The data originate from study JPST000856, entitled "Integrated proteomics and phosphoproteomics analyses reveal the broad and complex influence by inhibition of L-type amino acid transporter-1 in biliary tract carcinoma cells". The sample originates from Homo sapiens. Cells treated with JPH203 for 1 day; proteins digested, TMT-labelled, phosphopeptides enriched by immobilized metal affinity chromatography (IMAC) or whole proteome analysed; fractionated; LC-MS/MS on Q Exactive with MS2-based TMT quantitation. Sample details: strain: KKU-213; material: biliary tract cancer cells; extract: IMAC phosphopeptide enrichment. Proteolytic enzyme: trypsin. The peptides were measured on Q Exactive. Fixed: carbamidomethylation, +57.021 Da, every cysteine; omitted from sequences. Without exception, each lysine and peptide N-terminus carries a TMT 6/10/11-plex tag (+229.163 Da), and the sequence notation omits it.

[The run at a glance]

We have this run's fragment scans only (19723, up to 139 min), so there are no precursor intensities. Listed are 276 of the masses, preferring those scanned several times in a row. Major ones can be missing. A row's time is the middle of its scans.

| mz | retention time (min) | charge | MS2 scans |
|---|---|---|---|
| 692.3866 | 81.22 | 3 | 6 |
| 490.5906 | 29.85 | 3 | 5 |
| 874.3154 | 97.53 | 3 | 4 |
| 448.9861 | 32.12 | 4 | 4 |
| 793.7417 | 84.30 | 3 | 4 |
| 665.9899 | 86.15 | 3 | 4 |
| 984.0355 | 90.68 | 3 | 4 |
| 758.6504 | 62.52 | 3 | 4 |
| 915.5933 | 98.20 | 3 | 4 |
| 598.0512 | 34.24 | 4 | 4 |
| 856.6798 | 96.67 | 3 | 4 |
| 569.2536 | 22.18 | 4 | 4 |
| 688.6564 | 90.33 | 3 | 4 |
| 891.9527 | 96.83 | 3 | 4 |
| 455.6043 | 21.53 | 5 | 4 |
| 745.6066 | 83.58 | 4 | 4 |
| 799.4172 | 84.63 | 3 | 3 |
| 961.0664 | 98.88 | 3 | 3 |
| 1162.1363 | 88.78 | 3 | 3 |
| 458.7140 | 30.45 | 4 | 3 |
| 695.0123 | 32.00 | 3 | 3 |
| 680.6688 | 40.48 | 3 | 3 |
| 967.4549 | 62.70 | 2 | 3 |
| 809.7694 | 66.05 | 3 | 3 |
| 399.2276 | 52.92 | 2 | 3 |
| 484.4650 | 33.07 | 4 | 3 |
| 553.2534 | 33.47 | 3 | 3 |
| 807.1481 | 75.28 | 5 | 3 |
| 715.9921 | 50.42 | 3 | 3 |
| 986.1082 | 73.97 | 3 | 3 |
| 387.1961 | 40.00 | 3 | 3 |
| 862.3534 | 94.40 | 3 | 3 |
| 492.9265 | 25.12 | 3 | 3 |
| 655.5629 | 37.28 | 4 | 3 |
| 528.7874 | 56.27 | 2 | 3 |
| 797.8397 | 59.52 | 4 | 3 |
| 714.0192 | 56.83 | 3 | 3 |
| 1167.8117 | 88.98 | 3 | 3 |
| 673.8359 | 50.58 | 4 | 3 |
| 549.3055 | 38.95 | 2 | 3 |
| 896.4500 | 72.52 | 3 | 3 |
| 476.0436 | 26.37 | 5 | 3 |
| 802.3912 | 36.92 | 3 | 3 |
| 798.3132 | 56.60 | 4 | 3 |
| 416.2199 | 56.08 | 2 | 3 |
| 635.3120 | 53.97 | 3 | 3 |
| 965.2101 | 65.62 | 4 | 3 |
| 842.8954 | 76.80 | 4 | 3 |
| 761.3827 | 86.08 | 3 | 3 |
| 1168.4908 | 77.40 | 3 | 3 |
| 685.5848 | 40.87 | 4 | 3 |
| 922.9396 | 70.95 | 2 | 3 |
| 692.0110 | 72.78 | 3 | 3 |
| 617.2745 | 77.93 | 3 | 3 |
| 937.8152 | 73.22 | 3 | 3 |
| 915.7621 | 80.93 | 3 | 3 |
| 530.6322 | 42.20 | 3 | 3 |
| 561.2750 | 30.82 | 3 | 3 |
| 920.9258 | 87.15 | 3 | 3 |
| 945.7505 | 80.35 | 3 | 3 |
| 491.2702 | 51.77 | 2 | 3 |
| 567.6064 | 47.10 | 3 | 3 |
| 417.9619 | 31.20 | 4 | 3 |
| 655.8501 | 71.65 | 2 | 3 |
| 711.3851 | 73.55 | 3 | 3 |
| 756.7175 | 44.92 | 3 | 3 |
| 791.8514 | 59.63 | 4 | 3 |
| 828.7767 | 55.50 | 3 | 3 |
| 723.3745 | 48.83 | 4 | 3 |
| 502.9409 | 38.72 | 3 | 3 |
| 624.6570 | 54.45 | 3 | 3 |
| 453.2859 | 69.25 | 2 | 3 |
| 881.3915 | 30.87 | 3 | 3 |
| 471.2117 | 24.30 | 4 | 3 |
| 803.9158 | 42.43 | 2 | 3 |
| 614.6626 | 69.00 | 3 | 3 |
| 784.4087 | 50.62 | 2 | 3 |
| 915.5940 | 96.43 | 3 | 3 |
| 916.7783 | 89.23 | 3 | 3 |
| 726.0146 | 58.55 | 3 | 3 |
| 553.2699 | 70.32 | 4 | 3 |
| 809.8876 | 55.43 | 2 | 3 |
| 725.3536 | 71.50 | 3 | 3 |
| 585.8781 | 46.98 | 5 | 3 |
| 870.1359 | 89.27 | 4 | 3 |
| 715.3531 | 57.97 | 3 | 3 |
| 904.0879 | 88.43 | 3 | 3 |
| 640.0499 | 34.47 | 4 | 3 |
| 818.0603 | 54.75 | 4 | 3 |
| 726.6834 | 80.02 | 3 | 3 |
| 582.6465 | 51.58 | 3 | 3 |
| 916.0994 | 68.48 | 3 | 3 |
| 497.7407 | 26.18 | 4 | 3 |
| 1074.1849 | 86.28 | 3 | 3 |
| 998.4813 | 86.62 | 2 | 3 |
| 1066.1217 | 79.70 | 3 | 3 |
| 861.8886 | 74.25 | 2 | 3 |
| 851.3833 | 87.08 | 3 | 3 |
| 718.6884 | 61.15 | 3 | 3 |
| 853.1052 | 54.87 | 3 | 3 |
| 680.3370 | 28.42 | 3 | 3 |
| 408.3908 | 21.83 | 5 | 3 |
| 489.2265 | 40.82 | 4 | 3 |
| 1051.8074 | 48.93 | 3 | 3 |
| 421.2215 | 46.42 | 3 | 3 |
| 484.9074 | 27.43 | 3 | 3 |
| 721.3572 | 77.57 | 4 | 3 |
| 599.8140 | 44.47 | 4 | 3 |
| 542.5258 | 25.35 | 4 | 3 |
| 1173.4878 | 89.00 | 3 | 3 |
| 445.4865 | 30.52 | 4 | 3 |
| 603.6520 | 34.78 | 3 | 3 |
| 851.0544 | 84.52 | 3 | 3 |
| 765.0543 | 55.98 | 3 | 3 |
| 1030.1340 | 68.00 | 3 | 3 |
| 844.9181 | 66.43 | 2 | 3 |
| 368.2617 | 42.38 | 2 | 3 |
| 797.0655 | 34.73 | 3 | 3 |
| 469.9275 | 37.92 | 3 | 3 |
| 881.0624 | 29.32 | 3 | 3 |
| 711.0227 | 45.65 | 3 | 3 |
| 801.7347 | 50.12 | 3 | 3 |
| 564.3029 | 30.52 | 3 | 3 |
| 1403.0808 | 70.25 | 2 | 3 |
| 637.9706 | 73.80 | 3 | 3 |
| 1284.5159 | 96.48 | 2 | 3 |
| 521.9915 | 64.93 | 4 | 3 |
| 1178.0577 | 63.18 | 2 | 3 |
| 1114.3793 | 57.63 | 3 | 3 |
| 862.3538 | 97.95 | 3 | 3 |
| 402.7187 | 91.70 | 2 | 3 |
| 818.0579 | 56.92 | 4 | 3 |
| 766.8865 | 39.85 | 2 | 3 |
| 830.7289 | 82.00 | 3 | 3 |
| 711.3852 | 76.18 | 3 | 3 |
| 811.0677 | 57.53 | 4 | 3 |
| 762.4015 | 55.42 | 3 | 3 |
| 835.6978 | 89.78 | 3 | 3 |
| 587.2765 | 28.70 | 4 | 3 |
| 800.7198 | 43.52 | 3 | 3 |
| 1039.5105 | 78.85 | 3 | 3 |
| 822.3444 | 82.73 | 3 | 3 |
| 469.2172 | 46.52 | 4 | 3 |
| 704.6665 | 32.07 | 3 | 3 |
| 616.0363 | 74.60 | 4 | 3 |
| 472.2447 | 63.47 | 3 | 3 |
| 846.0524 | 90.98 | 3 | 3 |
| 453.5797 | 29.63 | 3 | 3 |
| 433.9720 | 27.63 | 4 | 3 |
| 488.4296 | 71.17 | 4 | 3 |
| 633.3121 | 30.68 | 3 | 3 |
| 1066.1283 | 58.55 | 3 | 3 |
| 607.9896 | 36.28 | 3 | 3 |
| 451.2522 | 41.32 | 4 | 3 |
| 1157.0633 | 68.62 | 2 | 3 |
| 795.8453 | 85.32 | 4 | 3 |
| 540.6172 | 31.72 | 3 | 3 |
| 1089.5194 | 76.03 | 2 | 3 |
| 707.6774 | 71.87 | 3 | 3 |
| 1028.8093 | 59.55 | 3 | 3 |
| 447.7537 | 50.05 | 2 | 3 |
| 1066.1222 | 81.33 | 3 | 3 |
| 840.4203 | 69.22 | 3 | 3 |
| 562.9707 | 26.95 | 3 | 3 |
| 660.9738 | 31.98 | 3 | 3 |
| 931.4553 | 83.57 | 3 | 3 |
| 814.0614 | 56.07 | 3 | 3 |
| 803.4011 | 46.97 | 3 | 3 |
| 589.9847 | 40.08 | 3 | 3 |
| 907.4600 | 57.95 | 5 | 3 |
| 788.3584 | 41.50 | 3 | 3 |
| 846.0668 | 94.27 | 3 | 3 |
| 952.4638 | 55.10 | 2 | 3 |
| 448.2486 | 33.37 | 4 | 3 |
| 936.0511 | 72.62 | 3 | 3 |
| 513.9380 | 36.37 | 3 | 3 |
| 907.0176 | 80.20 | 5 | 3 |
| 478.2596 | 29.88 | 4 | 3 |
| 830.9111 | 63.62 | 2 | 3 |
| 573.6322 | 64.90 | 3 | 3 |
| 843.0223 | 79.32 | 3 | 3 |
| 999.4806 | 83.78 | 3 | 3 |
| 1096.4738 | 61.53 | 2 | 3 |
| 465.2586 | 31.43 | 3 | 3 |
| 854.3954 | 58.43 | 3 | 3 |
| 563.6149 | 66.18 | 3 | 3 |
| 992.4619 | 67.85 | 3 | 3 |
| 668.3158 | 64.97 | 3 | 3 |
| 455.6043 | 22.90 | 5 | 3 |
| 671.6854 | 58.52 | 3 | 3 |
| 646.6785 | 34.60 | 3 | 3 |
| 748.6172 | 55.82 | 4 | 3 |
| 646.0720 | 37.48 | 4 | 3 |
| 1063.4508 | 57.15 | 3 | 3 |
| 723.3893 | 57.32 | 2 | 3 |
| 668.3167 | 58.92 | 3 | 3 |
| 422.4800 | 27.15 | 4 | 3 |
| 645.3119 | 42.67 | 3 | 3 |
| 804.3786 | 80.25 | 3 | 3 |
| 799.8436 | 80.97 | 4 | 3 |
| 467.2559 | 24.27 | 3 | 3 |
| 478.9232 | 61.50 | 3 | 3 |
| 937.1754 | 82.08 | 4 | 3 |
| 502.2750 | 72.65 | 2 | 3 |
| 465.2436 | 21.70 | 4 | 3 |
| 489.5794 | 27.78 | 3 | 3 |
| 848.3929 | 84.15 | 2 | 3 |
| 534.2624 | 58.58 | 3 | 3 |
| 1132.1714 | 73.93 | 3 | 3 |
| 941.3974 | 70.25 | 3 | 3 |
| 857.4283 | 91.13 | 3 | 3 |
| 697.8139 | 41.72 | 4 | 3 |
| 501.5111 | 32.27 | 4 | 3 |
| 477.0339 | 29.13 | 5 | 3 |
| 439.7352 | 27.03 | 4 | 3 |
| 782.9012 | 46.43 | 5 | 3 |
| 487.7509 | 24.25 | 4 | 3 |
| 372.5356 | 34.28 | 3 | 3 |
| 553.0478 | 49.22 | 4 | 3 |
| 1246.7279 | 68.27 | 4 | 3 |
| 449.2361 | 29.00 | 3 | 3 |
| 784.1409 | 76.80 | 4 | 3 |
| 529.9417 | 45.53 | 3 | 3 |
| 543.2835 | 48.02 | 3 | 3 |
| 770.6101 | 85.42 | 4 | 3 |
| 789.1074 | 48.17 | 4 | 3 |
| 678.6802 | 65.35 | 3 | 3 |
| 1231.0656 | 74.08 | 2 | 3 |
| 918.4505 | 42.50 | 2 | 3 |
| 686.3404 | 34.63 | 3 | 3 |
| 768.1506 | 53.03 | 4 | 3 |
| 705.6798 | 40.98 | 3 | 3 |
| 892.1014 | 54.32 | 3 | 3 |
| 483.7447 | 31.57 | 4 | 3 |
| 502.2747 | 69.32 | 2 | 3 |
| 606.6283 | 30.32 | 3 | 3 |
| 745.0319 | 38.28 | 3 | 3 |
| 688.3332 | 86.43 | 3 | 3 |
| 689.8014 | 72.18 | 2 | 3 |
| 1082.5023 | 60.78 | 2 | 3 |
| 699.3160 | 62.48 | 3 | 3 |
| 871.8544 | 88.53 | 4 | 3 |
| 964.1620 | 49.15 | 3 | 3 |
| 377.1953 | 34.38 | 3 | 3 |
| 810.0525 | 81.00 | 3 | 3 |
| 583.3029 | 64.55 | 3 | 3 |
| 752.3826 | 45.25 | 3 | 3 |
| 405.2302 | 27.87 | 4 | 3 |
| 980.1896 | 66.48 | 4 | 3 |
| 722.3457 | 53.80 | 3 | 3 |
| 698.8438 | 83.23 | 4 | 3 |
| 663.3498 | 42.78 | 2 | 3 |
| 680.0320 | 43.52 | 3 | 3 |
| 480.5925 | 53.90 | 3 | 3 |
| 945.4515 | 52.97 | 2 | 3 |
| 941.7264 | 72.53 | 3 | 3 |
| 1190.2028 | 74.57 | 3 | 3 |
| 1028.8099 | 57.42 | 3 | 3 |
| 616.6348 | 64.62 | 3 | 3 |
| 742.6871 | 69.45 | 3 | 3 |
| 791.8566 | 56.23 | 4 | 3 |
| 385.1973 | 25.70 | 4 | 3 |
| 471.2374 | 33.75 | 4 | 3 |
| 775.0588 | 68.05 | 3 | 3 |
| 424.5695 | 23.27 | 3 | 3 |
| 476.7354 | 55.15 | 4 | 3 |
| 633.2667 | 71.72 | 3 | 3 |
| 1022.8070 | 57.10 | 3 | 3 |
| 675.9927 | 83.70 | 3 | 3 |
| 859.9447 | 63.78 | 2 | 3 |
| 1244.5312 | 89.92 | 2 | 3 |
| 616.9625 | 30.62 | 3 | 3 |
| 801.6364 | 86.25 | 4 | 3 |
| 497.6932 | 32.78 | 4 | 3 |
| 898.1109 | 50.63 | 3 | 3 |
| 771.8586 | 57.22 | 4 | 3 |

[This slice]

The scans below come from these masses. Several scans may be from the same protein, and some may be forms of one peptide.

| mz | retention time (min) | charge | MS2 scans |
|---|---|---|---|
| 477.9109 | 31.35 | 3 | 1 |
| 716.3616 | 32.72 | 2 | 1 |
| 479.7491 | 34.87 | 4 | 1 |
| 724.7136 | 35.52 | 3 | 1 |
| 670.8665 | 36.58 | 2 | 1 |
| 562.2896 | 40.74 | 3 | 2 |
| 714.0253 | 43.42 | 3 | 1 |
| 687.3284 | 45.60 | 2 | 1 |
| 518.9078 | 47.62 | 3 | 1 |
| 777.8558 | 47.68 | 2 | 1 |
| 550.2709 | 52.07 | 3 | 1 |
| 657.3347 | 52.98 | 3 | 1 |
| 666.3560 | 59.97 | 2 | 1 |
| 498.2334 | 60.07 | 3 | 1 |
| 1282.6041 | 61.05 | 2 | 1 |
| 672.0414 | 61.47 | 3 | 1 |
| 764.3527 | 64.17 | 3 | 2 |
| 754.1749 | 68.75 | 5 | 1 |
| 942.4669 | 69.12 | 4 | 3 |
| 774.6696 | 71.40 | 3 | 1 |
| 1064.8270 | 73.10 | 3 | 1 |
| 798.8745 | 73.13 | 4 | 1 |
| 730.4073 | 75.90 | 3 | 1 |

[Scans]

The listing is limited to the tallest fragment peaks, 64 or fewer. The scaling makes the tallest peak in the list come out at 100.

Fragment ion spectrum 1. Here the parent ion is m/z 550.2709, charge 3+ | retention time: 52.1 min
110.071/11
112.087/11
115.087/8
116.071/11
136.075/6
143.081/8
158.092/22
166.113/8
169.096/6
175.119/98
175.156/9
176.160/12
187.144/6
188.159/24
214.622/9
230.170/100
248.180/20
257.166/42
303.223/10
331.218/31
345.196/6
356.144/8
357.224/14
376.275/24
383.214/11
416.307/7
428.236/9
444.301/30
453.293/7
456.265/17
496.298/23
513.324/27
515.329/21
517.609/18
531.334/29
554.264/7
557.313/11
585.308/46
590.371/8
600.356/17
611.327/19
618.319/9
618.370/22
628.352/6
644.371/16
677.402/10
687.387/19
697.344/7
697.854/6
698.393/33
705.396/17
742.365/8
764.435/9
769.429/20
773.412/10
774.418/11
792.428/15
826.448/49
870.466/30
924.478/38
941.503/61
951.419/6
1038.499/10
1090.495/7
Peak assignments:
- intact tag, 230.170
- y1, 175.119
- y4-H3PO4++, 257.166
- b1, 331.218
- b2, 444.301
- b3, 531.334
- b3-H2O, 513.324
- b4, 618.370
- y1-NH3, 158.092
- b5-H2O, 687.387
- parent-H3PO4+++, 517.609
- b5, 705.396
- b4-H2O, 600.356
- b6, 792.428
- imm(R-NH3), 112.087
- b6-H2O, 774.418
- a1, 303.223
- b8, 1038.499
- a5, 677.402
- a6, 764.435
- y2++, 166.113
- a4, 590.371
- y10-H3PO4++, 554.264
- a2, 416.307
- y5-H3PO4, 628.352
Rank 1: TLSSSSMDLS[Phospho]RR
Probability: 0.99
From: Kinesin light chain 2 (KLC2, Q9H0B6)

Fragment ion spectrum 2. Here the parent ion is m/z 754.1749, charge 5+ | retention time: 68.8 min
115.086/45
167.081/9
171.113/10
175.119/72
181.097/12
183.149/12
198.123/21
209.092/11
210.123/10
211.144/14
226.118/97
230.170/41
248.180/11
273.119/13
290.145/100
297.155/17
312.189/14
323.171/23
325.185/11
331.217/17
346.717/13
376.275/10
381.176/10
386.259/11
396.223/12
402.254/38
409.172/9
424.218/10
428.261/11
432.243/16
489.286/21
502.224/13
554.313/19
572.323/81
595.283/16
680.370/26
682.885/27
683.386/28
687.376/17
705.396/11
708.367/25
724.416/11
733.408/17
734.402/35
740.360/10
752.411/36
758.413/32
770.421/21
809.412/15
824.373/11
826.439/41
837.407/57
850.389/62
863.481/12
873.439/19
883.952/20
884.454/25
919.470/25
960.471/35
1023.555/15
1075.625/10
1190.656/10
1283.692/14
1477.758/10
Peak assignments:
- y2, 290.145
- b4-H2O, 572.323
- y1, 175.119
- y15++, 826.439
- intact tag, 230.170
- b2, 402.254
- y12++ iso1, 683.386
- y12++, 682.885
- y16++ iso1, 884.454
- y17++, 919.470
- int(PPQ), 323.171
- b6-H2O, 770.421
- b3, 489.286
- y16++, 883.952
- int(PQA), 297.155
- y13++, 733.408
- b1, 331.217
- y9-NH3, 1023.555
- y4, 502.224
- y2-NH3, 273.119
- int(PQVA), 396.223
- int(PQV), 325.185
- y6-NH3, 740.360
- int(TPPQ), 424.218
Rank 1: TASTPTPPQT[Phospho]GGGLEPQAN[Deamidated]GETPQVAVIVRPDDR
Probability: 0.50
Alternative assignments: TAST[Phospho]PTPPQTGGGLEPQANGETPQVAVIVRPDDR via the M+1 peak, 0.35
From: Eukaryotic translation initiation factor 4 gamma 1 (EIF4G1, Q04637)

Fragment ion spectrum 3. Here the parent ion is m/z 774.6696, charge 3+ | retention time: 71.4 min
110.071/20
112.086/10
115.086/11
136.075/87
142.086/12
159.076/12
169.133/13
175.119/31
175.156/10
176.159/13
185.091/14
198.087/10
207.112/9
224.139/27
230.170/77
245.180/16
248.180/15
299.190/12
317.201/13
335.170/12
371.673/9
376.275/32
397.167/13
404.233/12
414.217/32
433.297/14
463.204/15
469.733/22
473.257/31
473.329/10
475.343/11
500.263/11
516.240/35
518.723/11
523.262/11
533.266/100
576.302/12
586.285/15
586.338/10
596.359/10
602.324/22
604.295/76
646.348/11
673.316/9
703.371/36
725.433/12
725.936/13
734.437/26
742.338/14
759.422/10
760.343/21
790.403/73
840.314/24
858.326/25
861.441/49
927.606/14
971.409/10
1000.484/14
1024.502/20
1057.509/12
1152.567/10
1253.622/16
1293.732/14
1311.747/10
Peak assignments:
- y5, 533.266
- imm(Y), 136.075
- intact tag, 230.170
- b4-H3PO4, 604.295
- y8, 790.403
- y9, 861.441
- y7, 703.371
- y5-NH3, 516.240
- y1, 175.119
- b3-H3PO4, 473.257
- b6-H3PO4, 858.326
- y10, 1024.502
- int(PS), 185.091
- b1, 317.201
- b2, 404.233
- int(TG), 159.076
- y6, 646.348
- b7-H3PO4, 971.409
- imm(R-NH3), 112.086
- y12, 1152.567
Rank 1: SSS[Phospho]MS[Phospho]SLTGAYASGIPSSSR
Probability: 0.45
Alternative assignments: SSS[Phospho]MSS[Phospho]LTGAYASGIPSSSR, 0.40; SSSMS[Phospho]S[Phospho]LTGAYASGIPSSSR, 0.10
The peaks do not settle the modification site.
From: Nuclear envelope pore membrane protein POM 121 (POM121, Q96HA1)

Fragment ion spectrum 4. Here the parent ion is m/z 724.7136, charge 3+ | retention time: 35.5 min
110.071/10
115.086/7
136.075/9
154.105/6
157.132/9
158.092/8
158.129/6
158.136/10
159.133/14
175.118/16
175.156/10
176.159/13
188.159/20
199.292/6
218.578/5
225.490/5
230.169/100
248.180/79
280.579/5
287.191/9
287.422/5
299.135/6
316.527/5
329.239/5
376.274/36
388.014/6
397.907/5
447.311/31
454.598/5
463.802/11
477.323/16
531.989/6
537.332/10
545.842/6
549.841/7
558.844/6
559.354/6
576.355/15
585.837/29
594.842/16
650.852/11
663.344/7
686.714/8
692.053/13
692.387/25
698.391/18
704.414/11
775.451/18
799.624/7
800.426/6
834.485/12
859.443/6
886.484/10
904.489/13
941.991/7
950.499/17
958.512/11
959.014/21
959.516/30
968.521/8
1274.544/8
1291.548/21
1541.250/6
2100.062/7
Peak assignments:
- intact tag, 230.169
- y1, 376.274
- y2, 447.311
- b6-H3PO4++, 585.837
- parent-H3PO4+++ iso1, 692.387
- y5, 775.451
- y3, 576.355
- y6, 904.489
- parent-H3PO4+++, 692.053
- y4, 704.414
- b4-H3PO4++, 463.802
- y6-H2O, 886.484
Rank 1: KRNS[Phospho]EDEAQEAK
Probability: 0.99
From: NBAS subunit of NRZ tethering complex (NBAS, A2RRP1)

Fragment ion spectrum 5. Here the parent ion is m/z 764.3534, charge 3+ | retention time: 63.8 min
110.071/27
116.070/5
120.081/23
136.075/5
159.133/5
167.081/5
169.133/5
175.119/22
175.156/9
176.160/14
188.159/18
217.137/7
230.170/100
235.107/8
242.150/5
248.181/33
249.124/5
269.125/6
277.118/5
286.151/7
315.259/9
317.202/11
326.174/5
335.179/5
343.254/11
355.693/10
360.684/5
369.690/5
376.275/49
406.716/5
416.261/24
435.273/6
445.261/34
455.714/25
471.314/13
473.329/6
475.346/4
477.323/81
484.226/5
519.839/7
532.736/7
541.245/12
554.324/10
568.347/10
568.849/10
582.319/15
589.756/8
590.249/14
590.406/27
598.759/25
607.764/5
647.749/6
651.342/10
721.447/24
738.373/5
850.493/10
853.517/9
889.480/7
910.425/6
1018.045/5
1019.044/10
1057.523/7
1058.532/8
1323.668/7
Peak assignments:
- intact tag, 230.170
- y2, 477.323
- y1, 376.275
- b2, 445.261
- imm(H), 110.071
- y3, 590.406
- b7-H3PO4++, 455.714
- b10-H3PO4++, 598.759
- y4, 721.447
- imm(F), 120.081
- b3, 582.319
- b9-H3PO4++, 541.245
- b1, 317.202
- b4-H2O, 651.342
- y5, 850.493
- a3, 554.324
- b7-H3PO4, 910.425
- b10++, 647.749
- int(FE), 277.118
- b4-H2O++, 326.174
- b8-H3PO4++, 484.226
- b5-H3PO4++, 369.690
- b4++, 335.179
- b5-H3PO4, 738.373
- int(FE-CO), 249.124
Rank 1: SQHSS[Phospho]GN[Deamidated]GNDFEMITK
Probability: 0.90
From: Translocation protein SEC62 (SEC62, Q99442)

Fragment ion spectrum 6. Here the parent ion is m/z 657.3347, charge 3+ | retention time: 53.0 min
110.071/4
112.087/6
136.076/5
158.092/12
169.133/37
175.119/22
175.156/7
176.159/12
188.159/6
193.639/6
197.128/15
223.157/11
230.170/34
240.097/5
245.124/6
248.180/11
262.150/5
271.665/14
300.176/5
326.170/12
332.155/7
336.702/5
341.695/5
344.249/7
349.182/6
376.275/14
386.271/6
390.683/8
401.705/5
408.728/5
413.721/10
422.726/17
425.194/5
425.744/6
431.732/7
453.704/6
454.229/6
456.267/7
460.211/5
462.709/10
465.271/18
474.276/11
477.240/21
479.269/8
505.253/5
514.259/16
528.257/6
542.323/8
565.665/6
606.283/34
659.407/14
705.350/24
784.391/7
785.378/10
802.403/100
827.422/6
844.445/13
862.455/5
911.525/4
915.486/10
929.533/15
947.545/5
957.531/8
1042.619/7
Peak assignments:
- y7, 802.403
- int(PV-CO), 169.133
- intact tag, 230.170
- y5, 606.283
- y6, 705.350
- y1, 175.119
- y4, 477.240
- b7-H3PO4++, 422.726
- int(PV), 197.128
- b3-H3PO4++, 271.665
- b7-H3PO4, 844.445
- y1-NH3, 158.092
- int(PVE), 326.170
- y7-NH3, 785.378
- y8, 915.486
- b7-H2O++, 462.709
- b5-H2O++, 390.683
- b3-H3PO4, 542.323
- b8-H3PO4++, 479.269
- b8-H3PO4, 957.531
- y7-H2O, 784.391
- y3-NH3, 332.155
- int(PVEQ), 454.229
- y2-NH3, 245.124
- y3, 349.182
- b1, 386.271
- b1++, 193.639
- b8++, 528.257
- imm(R-NH3), 112.087
- b4-H3PO4++, 300.176
- y7++, 401.705
- y4-NH3, 460.211
- y2, 262.150
Rank 1: RSS[Phospho]GTSGLLPVEQSSR
Probability: 0.70
Alternative assignments: RS[Phospho]SGTSGLLPVEQSSR, 0.25
The peaks do not settle the modification site.
From: cGMP-inhibited 3',5'-cyclic phosphodiesterase 3B (PDE3B, Q13370)

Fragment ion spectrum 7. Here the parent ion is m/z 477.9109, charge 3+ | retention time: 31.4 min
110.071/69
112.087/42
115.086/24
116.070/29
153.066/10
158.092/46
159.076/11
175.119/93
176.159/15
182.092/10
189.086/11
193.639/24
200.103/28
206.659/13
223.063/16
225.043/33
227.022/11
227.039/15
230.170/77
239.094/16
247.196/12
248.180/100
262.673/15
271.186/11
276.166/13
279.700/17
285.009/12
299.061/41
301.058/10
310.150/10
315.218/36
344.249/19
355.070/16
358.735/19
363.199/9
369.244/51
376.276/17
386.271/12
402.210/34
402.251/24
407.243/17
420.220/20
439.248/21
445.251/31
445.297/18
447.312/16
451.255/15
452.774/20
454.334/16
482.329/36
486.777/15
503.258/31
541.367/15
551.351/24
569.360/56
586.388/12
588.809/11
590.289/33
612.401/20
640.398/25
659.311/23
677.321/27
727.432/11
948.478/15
Peak assignments:
- y1, 175.119
- intact tag, 230.170
- b3-NH3, 569.360
- y1-NH3, 158.092
- imm(R-NH3), 112.087
- b2-NH3, 482.329
- y4-H2O, 402.210
- y6-H3PO4, 590.289
- y5-H3PO4, 503.258
- parent-H3PO4+++, 445.251
- y7-H3PO4, 677.321
- b4-NH3, 640.398
- b1++, 193.639
- y4, 420.220
- b6-H2O++, 407.243
- y10-H3PO4, 948.478
- y2, 276.166
- b1, 386.271
- b3, 586.388
- b5-NH3, 727.432
- y3, 363.199
Rank 1: RLSASST[Phospho]GSTR
Probability: 0.60
Alternative assignments: RLSASS[Phospho]TGSTR, 0.35
The peaks do not settle the modification site.
From: Breast cancer anti-estrogen resistance protein 1 (BCAR1, P56945)

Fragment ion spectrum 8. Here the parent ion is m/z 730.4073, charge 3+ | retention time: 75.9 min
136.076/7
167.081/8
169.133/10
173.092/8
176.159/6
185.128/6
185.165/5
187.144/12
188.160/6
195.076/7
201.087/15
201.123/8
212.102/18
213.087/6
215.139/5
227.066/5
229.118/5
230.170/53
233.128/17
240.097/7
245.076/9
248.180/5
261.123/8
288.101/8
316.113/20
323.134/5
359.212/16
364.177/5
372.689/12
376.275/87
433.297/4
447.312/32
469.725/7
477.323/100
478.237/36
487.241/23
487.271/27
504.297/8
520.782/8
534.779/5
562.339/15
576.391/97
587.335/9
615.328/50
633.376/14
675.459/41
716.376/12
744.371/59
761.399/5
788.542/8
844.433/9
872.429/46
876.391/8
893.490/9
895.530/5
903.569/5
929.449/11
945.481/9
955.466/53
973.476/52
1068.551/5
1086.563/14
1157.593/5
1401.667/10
Peak assignments:
- y2, 477.323
- y3, 576.391
- y1, 376.275
- b4, 744.371
- intact tag, 230.170
- b6-H2O, 955.466
- b6, 973.476
- b3, 615.328
- b5, 872.429
- y4, 675.459
- b2, 487.271
- int(AED), 316.113
- b1, 359.212
- int(AE), 201.087
- b7, 1086.563
- a4, 716.376
- int(TI-CO), 187.144
- b10, 1401.667
- a6, 945.481
- int(ED), 245.076
- a5, 844.433
- a3, 587.335
- int(VT), 201.123
- int(AE-CO), 173.092
- y5, 788.542
- int(IA), 185.128
- int(TI), 215.139
- b7-H2O, 1068.551
- int(DL), 229.118
- b8, 1157.593
- int(ED-H2O), 227.066
- y6, 903.569
Rank 1: EQQEQTIAEDLVVTK
Probability: 0.99
From: Proliferation-associated protein 2G4 (PA2G4, Q9UQ80)

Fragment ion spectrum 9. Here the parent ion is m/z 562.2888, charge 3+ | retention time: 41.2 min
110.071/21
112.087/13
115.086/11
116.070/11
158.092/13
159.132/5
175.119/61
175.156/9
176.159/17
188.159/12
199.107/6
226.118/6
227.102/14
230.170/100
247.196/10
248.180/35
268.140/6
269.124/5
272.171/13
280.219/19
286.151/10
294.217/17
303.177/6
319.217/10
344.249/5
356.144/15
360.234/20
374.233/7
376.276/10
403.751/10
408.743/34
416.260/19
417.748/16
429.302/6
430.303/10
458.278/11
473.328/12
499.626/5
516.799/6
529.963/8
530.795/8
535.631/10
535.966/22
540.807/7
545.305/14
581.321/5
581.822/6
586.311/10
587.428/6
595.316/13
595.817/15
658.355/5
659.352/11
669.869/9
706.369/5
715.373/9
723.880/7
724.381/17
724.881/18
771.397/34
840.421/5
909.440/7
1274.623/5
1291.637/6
Peak assignments:
- intact tag, 230.170
- y1, 175.119
- b3-H3PO4++, 408.743
- y6, 771.397
- y3, 416.260
- b1++, 294.217
- int(PEE), 356.144
- y4, 545.305
- imm(R-NH3), 112.087
- y1-NH3, 158.092
- b6-H3PO4++, 586.311
- y2-NH3, 286.151
- b2++, 374.233
- b1, 587.428
- y2, 303.177
- y7-H3PO4, 840.421
Rank 1: KCS[Phospho]PEEIQR
Probability: 0.99
From: Ewing's tumor-associated antigen 1 (ETAA1, Q9NY74)

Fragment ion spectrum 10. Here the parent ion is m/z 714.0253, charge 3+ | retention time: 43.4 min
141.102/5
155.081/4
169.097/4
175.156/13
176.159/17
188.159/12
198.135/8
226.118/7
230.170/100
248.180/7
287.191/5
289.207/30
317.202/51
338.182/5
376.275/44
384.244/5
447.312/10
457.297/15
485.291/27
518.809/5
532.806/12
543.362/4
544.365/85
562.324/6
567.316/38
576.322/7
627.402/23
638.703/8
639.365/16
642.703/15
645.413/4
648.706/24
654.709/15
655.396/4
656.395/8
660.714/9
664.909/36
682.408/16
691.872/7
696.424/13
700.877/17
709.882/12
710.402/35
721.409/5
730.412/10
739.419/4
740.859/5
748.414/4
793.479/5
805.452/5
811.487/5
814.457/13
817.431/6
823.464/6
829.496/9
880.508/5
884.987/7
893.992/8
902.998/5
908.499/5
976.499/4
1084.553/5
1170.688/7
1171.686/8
Peak assignments:
- intact tag, 230.170
- y3, 544.365
- b1, 317.202
- y1, 376.275
- b10-H3PO4++, 567.316
- b6, 710.402
- a1, 289.207
- b3, 485.291
- y4-H2O, 627.402
- b5, 639.365
- a6, 682.408
- a3, 457.297
- b9++, 532.806
- y2, 447.312
- int(APG), 226.118
- b8, 908.499
- a8, 880.508
- y6-H3PO4, 811.487
- int(PA-CO), 141.102
- y4, 645.413
- int(PA), 169.097
- int(PG), 155.081
Rank 1: SPAPGAPTRS[Phospho]PS[Phospho]TPAK
Probability: 0.55
Alternative assignments: SPAPGAPTRS[Phospho]PST[Phospho]PAK, 0.45
The peaks do not settle the modification site.
From: Myb-binding protein 1A (MYBBP1A, Q9BQG0)

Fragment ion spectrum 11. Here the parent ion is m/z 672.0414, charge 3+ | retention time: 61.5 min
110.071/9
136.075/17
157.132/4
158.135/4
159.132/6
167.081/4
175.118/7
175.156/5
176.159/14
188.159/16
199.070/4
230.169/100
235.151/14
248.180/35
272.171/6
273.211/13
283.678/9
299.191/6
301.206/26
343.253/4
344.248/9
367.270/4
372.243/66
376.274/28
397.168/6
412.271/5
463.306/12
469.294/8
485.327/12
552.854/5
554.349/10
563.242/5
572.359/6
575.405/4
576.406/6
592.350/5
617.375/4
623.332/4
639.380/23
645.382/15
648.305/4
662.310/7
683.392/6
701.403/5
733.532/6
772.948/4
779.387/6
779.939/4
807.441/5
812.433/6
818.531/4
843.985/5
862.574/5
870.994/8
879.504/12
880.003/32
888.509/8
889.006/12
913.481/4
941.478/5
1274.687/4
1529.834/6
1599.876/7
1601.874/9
Peak assignments:
- intact tag, 230.169
- b2, 372.243
- y1, 376.274
- b1, 301.206
- parent-H3PO4+++, 639.380
- a1, 273.211
- b3, 485.327
- b4-H3PO4, 554.349
- a2, 344.248
- b5-H3PO4, 683.392
- b6-H3PO4, 812.433
- y2, 733.532
- y5++, 552.854
- b7-H3PO4, 941.478
- y3, 862.574
- y6++, 617.375
- y9-H3PO4++, 772.948
- y2++, 367.270
Rank 1: AALS[Phospho]EEELEKK
Probability: 0.99
From: Eukaryotic translation initiation factor 4 gamma 1 (EIF4G1, Q04637)

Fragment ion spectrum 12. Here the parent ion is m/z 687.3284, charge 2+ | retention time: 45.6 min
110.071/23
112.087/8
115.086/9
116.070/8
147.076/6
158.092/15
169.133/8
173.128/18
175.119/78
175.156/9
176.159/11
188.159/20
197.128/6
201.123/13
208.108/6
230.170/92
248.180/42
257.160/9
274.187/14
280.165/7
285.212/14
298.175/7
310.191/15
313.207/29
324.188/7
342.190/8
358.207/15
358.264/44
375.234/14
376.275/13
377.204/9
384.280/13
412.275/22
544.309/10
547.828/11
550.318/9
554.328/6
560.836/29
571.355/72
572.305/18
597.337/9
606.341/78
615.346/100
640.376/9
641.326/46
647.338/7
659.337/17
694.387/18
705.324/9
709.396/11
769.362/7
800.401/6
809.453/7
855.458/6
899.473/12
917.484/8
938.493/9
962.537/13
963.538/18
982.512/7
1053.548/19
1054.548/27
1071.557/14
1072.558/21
Peak assignments:
- intact tag, 230.170
- y1, 175.119
- y5, 571.355
- b2-CH4SO, 412.275
- b3-CH4SO, 572.305
- y1-NH3, 158.092
- y3-NH3, 358.207
- y2, 274.187
- y3, 375.234
- y8-H3PO4, 899.473
- y2-NH3, 257.160
- y6-H3PO4, 640.376
- b4-H3PO4, 705.324
- b1, 377.204
- imm(R-NH3), 112.087
- int(PVT-H2O), 280.165
- int(PVT), 298.175
- y5-NH3, 554.328
- y7-H3PO4, 800.401
Rank 1: M[Oxidation]VCS[Phospho]PVTVR
Probability: 0.99
From: Nuclear envelope pore membrane protein POM 121 (POM121, Q96HA1) (or a close relative)

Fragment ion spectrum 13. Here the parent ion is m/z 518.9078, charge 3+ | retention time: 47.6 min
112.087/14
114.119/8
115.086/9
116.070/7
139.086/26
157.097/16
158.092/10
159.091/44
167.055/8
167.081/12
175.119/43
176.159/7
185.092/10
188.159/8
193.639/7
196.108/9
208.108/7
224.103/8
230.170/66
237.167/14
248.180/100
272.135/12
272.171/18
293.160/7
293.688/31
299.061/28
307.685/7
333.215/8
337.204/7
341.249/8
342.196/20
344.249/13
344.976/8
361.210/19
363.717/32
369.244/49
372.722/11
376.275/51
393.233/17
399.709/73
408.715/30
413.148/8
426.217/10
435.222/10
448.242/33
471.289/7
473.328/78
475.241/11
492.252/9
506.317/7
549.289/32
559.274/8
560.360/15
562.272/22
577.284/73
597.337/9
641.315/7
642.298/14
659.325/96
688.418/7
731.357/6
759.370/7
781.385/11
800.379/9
Peak assignments:
- y5, 659.325
- b5-H3PO4++, 399.709
- intact tag, 230.170
- imm(W), 159.091
- y1, 175.119
- y4, 562.272
- b4-H3PO4++, 342.196
- y5-NH3, 642.298
- imm(R-NH3), 112.087
- y2-NH3, 272.135
- y3, 475.241
- y1-NH3, 158.092
- b3-NH3, 597.337
- b1++, 193.639
- y5-H2O, 641.315
- b3++, 307.685
Rank 1: RPMS[Phospho]DPSWNR
Probability: 0.99
From: GTPase-activating protein and VPS9 domain-containing protein 1 (GAPVD1, Q14C86)

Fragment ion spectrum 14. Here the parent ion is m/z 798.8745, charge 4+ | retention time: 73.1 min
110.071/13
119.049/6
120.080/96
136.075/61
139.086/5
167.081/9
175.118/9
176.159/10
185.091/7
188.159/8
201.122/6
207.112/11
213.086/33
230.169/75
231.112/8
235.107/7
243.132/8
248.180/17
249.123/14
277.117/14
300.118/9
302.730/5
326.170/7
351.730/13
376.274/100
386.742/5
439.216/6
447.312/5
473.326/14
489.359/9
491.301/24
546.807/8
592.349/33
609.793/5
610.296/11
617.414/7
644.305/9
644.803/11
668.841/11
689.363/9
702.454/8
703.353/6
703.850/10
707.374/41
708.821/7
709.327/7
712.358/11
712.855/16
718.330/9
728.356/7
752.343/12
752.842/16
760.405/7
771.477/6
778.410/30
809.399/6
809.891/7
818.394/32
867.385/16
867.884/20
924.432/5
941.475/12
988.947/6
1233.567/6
Peak assignments:
- y1, 376.274
- imm(F), 120.080
- intact tag, 230.169
- imm(Y), 136.075
- y4, 707.374
- int(PD), 213.086
- y3, 592.349
- b11-H3PO4++, 818.394
- y5, 778.410
- y2, 491.301
- b11++ iso1, 867.884
- b9-H3PO4++ iso1, 712.855
- b9-H2O++ iso1, 752.842
- b11++, 867.385
- int(EF-CO), 249.123
- int(EF), 277.117
- b2++, 351.730
- y6, 941.475
- b9-H2O++, 752.343
- b7-H2O++ iso1, 644.803
- int(YA-CO), 207.112
- b8-H3PO4++, 668.841
- b9-H3PO4++, 712.358
- int(SP-H2O), 167.081
- y4-H2O, 689.363
- b7-H2O++, 644.305
- int(SPD), 300.118
- int(LE), 243.132
- b2, 702.454
- y5-H2O, 760.405
- int(YA), 235.107
- b8-H2O++ iso1, 709.327
- b8-H2O++, 708.821
- int(PDL), 326.170
- int(SP), 185.091
- b3-H3PO4, 771.477
- b6++, 609.793
Rank 1: KDS[Phospho]EGYSESPDLEFEYADTDK
Probability: 0.75
Alternative assignments: KDSEGYS[Phospho]ESPDLEFEYADTDK, 0.15
The peaks do not settle the modification site.
From: Striatin-interacting protein 1 (STRIP1, Q5VSL9)

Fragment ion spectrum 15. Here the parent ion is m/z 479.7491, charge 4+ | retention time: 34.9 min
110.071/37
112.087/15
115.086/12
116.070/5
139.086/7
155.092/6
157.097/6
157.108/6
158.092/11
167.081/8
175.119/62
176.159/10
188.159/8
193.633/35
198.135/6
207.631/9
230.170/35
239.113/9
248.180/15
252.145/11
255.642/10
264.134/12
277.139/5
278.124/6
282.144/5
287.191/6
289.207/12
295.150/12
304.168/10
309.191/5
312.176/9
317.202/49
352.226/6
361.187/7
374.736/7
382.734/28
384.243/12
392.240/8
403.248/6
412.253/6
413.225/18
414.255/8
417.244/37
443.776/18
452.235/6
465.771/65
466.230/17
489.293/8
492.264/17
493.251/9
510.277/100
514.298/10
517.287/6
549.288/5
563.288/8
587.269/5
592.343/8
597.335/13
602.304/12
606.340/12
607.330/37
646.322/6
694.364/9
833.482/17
Peak assignments:
- y4, 510.277
- b7-H3PO4++, 465.771
- y1, 175.119
- b1, 317.202
- imm(H), 110.071
- y5, 607.330
- b6-H3PO4++, 417.244
- intact tag, 230.170
- b5++, 382.734
- y3, 413.225
- b6-H3PO4, 833.482
- y4-H2O, 492.264
- b6++, 466.230
- imm(R-NH3), 112.087
- y2-NH3, 295.150
- a1, 289.207
- int(PPS-H2O), 264.134
- b10-H3PO4++, 606.340
- y1-NH3, 158.092
- y4++, 255.642
- y5++, 304.168
- b8-H3PO4++, 514.298
- int(TH), 239.113
- y4-NH3, 493.251
- y2, 312.176
- y6, 694.364
- b2, 414.255
- b8++, 563.288
- y1-H2O, 157.108
- b10-H2O++, 646.322
- int(PPS), 282.144
Rank 1: SPPPRS[Phospho]PPPSPPTHR
Probability: 0.99
From: Nuclear envelope pore membrane protein POM 121 (POM121, Q96HA1)

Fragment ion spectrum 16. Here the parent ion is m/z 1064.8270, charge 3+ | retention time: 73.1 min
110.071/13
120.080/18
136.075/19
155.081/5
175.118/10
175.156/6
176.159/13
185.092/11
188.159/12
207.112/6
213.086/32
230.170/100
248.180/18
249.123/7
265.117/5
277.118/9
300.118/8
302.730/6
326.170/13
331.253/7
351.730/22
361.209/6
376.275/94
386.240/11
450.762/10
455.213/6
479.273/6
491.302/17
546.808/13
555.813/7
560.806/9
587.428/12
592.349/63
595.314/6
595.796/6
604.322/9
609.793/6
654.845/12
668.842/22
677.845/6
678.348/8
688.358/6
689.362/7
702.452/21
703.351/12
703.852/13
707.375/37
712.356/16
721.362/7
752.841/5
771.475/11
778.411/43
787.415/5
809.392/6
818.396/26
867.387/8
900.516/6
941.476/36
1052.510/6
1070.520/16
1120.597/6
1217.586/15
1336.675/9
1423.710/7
Peak assignments:
- intact tag, 230.170
- y1, 376.275
- y3, 592.349
- y5, 778.411
- y4, 707.375
- y6, 941.476
- int(PD), 213.086
- b11-H3PO4++, 818.396
- b2++, 351.730
- b8-H3PO4++, 668.842
- b2, 702.452
- imm(Y), 136.075
- imm(F), 120.080
- y2, 491.302
- y7, 1070.520
- b9-H3PO4++, 712.356
- y8, 1217.586
- int(PDL), 326.170
- b1, 587.428
- b3-H3PO4++, 386.240
- int(SP), 185.092
- b3-H3PO4, 771.475
- b4-H3PO4++, 450.762
- b8-H3PO4, 1336.675
- b7-H3PO4++, 604.322
- int(EF), 277.118
- b6-H3PO4++, 560.806
- b11++, 867.387
- int(SPD), 300.118
- y4-H2O, 689.362
- b9-H3PO4, 1423.710
- y10-H2O++, 721.362
- int(EF-CO), 249.123
- int(PDLE), 455.213
- b6++, 609.793
- b5-H3PO4++, 479.273
- y7-H2O, 1052.510
- b4-H3PO4, 900.516
- b6-H3PO4, 1120.597
Rank 1: KDS[Phospho]EGYSESPDLEFEYADTDK
Probability: 0.99
From: Striatin-interacting protein 1 (STRIP1, Q5VSL9)

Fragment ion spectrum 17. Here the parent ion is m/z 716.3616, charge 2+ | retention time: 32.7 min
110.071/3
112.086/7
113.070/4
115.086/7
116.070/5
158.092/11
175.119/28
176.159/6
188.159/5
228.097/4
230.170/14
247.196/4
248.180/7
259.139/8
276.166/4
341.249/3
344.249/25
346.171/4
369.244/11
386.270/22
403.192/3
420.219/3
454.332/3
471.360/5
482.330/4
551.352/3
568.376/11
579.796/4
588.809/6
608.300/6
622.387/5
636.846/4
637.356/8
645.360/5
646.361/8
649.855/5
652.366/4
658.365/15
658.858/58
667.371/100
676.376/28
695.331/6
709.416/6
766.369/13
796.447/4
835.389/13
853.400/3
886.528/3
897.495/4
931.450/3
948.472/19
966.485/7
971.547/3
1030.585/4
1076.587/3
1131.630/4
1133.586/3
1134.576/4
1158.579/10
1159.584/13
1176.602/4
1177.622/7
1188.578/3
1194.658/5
Peak assignments:
- parent-H3PO4++, 667.371
- y1, 175.119
- b1, 386.270
- y10-H3PO4, 948.472
- intact tag, 230.170
- y9-H3PO4, 835.389
- y8, 766.369
- y1-NH3, 158.092
- b3-H3PO4, 568.376
- y2-NH3, 259.139
- imm(R-NH3), 112.086
- y7, 695.331
- y6, 608.300
- a2, 471.360
- y2, 276.166
- b2-NH3, 482.330
- y3-NH3, 346.171
- b8-H3PO4, 971.547
- y4-NH3, 403.192
- y4, 420.219
Rank 1: RLS[Phospho]ASSTGSTR
Probability: 0.99
From: Breast cancer anti-estrogen resistance protein 1 (BCAR1, P56945)

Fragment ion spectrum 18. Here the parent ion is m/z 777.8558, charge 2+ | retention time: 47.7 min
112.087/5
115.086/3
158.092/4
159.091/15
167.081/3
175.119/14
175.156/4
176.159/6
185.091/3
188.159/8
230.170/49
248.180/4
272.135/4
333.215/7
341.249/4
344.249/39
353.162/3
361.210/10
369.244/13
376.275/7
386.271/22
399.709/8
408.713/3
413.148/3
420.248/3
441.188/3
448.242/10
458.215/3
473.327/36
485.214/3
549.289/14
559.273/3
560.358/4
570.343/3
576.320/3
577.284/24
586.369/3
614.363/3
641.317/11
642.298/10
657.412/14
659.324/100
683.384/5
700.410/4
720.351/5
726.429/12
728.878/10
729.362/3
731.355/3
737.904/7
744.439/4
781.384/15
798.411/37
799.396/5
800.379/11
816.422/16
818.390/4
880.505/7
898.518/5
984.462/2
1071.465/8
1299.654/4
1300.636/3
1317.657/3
Peak assignments:
- y5, 659.324
- intact tag, 230.170
- b5-H3PO4, 798.411
- b1, 386.271
- imm(W), 159.091
- y1, 175.119
- y5-H2O, 641.317
- y5-NH3, 642.298
- b6-H3PO4++, 448.242
- parent-H3PO4++, 728.878
- b5-H3PO4++, 399.709
- y9-H3PO4, 1071.465
- b4-H3PO4, 683.384
- imm(R-NH3), 112.087
- y2-NH3, 272.135
- y1-NH3, 158.092
- int(PS-H2O), 167.081
- y3-NH3, 458.215
- a3, 586.369
- int(PSWN), 485.214
- int(PS), 185.091
- b3, 614.363
Rank 1: RPMS[Phospho]DPSWNR
Probability: 0.99
From: GTPase-activating protein and VPS9 domain-containing protein 1 (GAPVD1, Q14C86)

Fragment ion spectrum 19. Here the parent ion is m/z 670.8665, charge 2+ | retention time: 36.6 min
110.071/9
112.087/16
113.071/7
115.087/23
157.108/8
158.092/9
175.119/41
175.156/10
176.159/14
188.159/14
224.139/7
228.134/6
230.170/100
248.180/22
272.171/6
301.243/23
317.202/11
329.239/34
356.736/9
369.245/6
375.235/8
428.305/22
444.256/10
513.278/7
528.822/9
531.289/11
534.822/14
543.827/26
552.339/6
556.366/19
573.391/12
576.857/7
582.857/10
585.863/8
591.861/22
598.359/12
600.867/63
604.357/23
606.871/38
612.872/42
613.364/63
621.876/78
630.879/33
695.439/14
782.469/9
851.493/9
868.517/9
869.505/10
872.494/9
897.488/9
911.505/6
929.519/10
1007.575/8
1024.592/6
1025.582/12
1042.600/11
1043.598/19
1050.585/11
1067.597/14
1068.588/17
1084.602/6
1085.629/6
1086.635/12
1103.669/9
Peak assignments:
- intact tag, 230.170
- parent-H3PO4++, 621.876
- y1, 175.119
- b1, 329.239
- a1, 301.243
- b2, 428.305
- b3, 556.366
- imm(R-NH3), 112.087
- b8-H3PO4++, 534.822
- b4-NH3, 695.439
- y5-H3PO4, 531.289
- b6-NH3, 869.505
- y4-H3PO4, 444.256
- b5-NH3, 782.469
- b6-H2O, 868.517
- b4++, 356.736
- y1-NH3, 158.092
- y1-H2O, 157.108
Rank 1: VVQRSSLS[Phospho]R
Probability: 0.75
Alternative assignments: VVQRSS[Phospho]LSR, 0.20
The peaks do not settle the modification site.
From: Eukaryotic translation initiation factor 4 gamma 1 (EIF4G1, Q04637)

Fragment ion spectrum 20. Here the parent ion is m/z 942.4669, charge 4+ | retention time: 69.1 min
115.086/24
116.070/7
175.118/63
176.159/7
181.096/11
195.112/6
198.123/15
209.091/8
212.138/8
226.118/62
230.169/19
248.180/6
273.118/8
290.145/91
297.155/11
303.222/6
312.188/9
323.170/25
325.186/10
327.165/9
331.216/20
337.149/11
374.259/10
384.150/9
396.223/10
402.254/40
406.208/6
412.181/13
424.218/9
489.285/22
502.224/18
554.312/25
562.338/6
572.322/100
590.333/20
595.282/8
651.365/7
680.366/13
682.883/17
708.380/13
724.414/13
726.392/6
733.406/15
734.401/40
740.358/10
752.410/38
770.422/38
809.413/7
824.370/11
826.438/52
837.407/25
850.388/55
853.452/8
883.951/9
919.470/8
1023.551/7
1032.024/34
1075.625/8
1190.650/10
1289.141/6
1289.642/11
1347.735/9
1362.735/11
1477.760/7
Peak assignments:
- b4-H2O, 572.322
- y2, 290.145
- y1, 175.118
- int(PQ), 226.118
- y15++, 826.438
- b2, 402.254
- b6-H2O, 770.422
- y19++, 1032.024
- int(PPQ), 323.170
- b3, 489.285
- b4, 590.333
- b1, 331.216
- intact tag, 230.169
- y4, 502.224
- y12++, 682.883
- y13++, 733.406
- int(PQ-CO), 198.123
- int(PQAN[Deamidated]), 412.181
- int(PQA), 297.155
- int(PQV), 325.186
- a2, 374.259
- int(PQVA), 396.223
- y12-NH3, 1347.735
- y16++, 883.951
- int(TPPQ), 424.218
- int(TPQ), 327.165
- y2-NH3, 273.118
- y17++, 919.470
- y7-NH3, 853.452
- y9-NH3, 1023.551
- a1, 303.222
- int(PP), 195.112
- a4, 562.338
Rank 1: TASTPTPPQT[Phospho]GGGLEPQAN[Deamidated]GETPQVAVIVRPDDR
Probability: 0.90
From: Eukaryotic translation initiation factor 4 gamma 1 (EIF4G1, Q04637)

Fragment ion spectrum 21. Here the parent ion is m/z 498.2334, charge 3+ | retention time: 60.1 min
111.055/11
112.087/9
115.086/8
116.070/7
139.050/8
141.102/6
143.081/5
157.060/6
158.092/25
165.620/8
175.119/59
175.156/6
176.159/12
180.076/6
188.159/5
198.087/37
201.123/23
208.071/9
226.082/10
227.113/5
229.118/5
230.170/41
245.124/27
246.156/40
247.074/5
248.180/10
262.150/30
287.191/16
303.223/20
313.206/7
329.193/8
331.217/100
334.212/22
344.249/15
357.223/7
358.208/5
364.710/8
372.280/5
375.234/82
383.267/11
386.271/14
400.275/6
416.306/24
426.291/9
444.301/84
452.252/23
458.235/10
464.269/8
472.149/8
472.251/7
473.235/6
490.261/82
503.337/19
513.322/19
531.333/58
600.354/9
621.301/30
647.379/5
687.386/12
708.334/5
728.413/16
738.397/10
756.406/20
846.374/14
Relative to scan 1, this peptide measures about 156.11 Da lighter. Recurring here: scan 1's b1, b2, b3 and y1.
Peak assignments:
- b1, 331.217
- b2, 444.301
- y4, 490.261
- y3, 375.234
- y1, 175.119
- b3, 531.333
- intact tag, 230.170
- y5, 621.301
- y2, 262.150
- y2-NH3, 245.124
- y1-NH3, 158.092
- a2, 416.306
- int(LS), 201.123
- a1, 303.223
- b3-H2O, 513.322
- a3, 503.337
- b5-H3PO4, 687.386
- imm(R-NH3), 112.087
- b2-H2O, 426.291
- b4-H2O, 600.354
- y3-H2O, 357.223
- y4-H2O, 472.251
- y4-NH3, 473.235
- y3-NH3, 358.208
- int(DL), 229.118
- y6, 708.334
- int(MD), 247.074
Rank 1: TLSSS[Phospho]SMDLSR
Probability: 0.55
Alternative assignments: TLSS[Phospho]SSMDLSR, 0.30; TLS[Phospho]SSSMDLSR, 0.05
The peaks do not settle the modification site.
From: Kinesin light chain 2 (KLC2, Q9H0B6)

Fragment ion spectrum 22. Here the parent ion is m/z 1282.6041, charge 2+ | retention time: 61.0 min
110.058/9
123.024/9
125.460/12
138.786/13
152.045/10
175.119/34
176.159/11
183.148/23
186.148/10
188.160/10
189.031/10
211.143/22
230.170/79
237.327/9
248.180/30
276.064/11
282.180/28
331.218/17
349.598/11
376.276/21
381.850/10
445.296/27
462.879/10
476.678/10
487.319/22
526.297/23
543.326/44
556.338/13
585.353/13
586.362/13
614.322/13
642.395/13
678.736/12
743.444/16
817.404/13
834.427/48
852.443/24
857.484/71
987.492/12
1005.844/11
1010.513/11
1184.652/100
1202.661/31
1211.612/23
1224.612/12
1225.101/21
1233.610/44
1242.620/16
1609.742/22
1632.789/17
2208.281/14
Peak assignments:
- intact tag, 230.170
- y8, 857.484
- b5-H3PO4, 834.427
- y5, 543.326
- parent-H3PO4++, 1233.610
- y1, 175.119
- int(PLA), 282.180
- y5-NH3, 526.297
- b12-H3PO4, 1609.742
- b2, 487.319
- y15, 1632.789
- b1, 331.218
- y7, 743.444
- b3-H3PO4, 556.338
- y6, 642.395
Rank 1: TRS[Phospho]YDNLTTACDNTVPLASR
Probability: 0.85
From: Phosphatidylinositol-3,5-bisphosphate 3-phosphatase MTMR3 (MTMR3, Q13615)

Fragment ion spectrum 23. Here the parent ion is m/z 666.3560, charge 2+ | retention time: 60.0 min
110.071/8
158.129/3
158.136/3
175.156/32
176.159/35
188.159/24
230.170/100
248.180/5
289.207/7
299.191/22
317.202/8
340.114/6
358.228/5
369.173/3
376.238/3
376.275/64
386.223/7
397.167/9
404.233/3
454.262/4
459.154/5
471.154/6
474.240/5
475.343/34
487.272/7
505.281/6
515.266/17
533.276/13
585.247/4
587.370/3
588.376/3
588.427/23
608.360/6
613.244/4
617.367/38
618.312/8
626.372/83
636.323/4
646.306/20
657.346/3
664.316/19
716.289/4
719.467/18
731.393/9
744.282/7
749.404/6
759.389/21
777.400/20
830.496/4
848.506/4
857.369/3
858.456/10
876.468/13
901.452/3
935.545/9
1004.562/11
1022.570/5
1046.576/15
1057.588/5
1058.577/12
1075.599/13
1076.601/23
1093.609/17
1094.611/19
Peak assignments:
- intact tag, 230.170
- y1, 376.275
- parent-H3PO4++, 617.367
- y2, 475.343
- y3, 588.427
- b5-H3PO4, 759.389
- b4-H3PO4, 646.306
- y4, 719.467
- b3-H3PO4, 515.266
- b6-H3PO4, 858.456
- y6, 935.545
- b1, 397.167
- b2-H3PO4, 386.223
- b4, 744.282
- a3, 585.247
- y5, 848.506
- b3, 613.244
- a4, 716.289
- y5-H2O, 830.496
- a1, 369.173
- b5, 857.369
- parent-H2O++, 657.346
Rank 1: S[Phospho]SEMLVK
Probability: 0.95
From: Kinesin light chain 2 (KLC2, Q9H0B6)

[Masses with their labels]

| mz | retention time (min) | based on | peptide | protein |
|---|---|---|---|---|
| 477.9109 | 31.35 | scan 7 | RLSASST[Phospho]GSTR (site uncertain) | BCAR1 |
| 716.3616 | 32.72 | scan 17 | RLS[Phospho]ASSTGSTR | BCAR1 |
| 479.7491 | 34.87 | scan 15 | SPPPRS[Phospho]PPPSPPTHR | POM121 |
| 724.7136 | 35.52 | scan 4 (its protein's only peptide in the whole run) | KRNS[Phospho]EDEAQEAK | NBAS (rests on one peptide) |
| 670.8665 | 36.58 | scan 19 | VVQRSSLS[Phospho]R (site uncertain) | EIF4G1 |
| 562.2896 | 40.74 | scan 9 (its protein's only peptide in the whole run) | KCS[Phospho]PEEIQR | ETAA1 (rests on one peptide) |
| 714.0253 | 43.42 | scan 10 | SPAPGAPTRS[Phospho]PS[Phospho]TPAK (site uncertain) | MYBBP1A |
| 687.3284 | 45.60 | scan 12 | M[Oxidation]VCS[Phospho]PVTVR | POM121 (or a close relative) |
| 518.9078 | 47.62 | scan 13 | RPMS[Phospho]DPSWNR | GAPVD1 |
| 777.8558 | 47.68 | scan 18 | RPMS[Phospho]DPSWNR | GAPVD1 |
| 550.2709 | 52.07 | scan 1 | TLSSSSMDLS[Phospho]RR | KLC2 |
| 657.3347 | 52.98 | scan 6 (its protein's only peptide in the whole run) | RSS[Phospho]GTSGLLPVEQSSR (site uncertain) | PDE3B (rests on one peptide) |
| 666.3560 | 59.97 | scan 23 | S[Phospho]SEMLVK | KLC2 |
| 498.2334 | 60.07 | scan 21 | TLSSS[Phospho]SMDLSR (site uncertain) | KLC2 |
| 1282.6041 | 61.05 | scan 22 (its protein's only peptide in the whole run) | TRS[Phospho]YDNLTTACDNTVPLASR | MTMR3 (rests on one peptide) |
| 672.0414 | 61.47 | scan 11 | AALS[Phospho]EEELEKK | EIF4G1 |
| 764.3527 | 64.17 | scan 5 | SQHSS[Phospho]GN[Deamidated]GNDFEMITK | SEC62 |
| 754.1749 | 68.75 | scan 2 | TASTPTPPQT[Phospho]GGGLEPQAN[Deamidated]GETPQVAVIVRPDDR (modification uncertain) | EIF4G1 |
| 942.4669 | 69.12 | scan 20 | TASTPTPPQT[Phospho]GGGLEPQAN[Deamidated]GETPQVAVIVRPDDR | EIF4G1 |
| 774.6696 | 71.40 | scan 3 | SSS[Phospho]MS[Phospho]SLTGAYASGIPSSSR (site uncertain) | POM121 |
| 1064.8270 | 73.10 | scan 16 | KDS[Phospho]EGYSESPDLEFEYADTDK | STRIP1 |
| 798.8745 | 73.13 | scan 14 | KDS[Phospho]EGYSESPDLEFEYADTDK (site uncertain) | STRIP1 |
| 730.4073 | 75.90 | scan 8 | EQQEQTIAEDLVVTK | PA2G4 |

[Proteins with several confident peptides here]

- Scans 1, 21 and 23: 3 peptides of Kinesin light chain 2 (KLC2, Q9H0B6). These scans cover residues 556-562 and 606-617 of its 622 residues.
- Scans 2, 11, 19 and 20: 3 peptides of Eukaryotic translation initiation factor 4 gamma 1 (EIF4G1, Q04637). These scans cover residues 202-235, 1140-1148 and 1235-1245 of its 1599 residues.
- Scans 3, 12 and 15: 3 peptides of Nuclear envelope pore membrane protein POM 121 (POM121, Q96HA1). These scans cover residues 179-193, 266-274 and 391-410 of its 1249 residues. 1 of the peptides could also come from a close relative.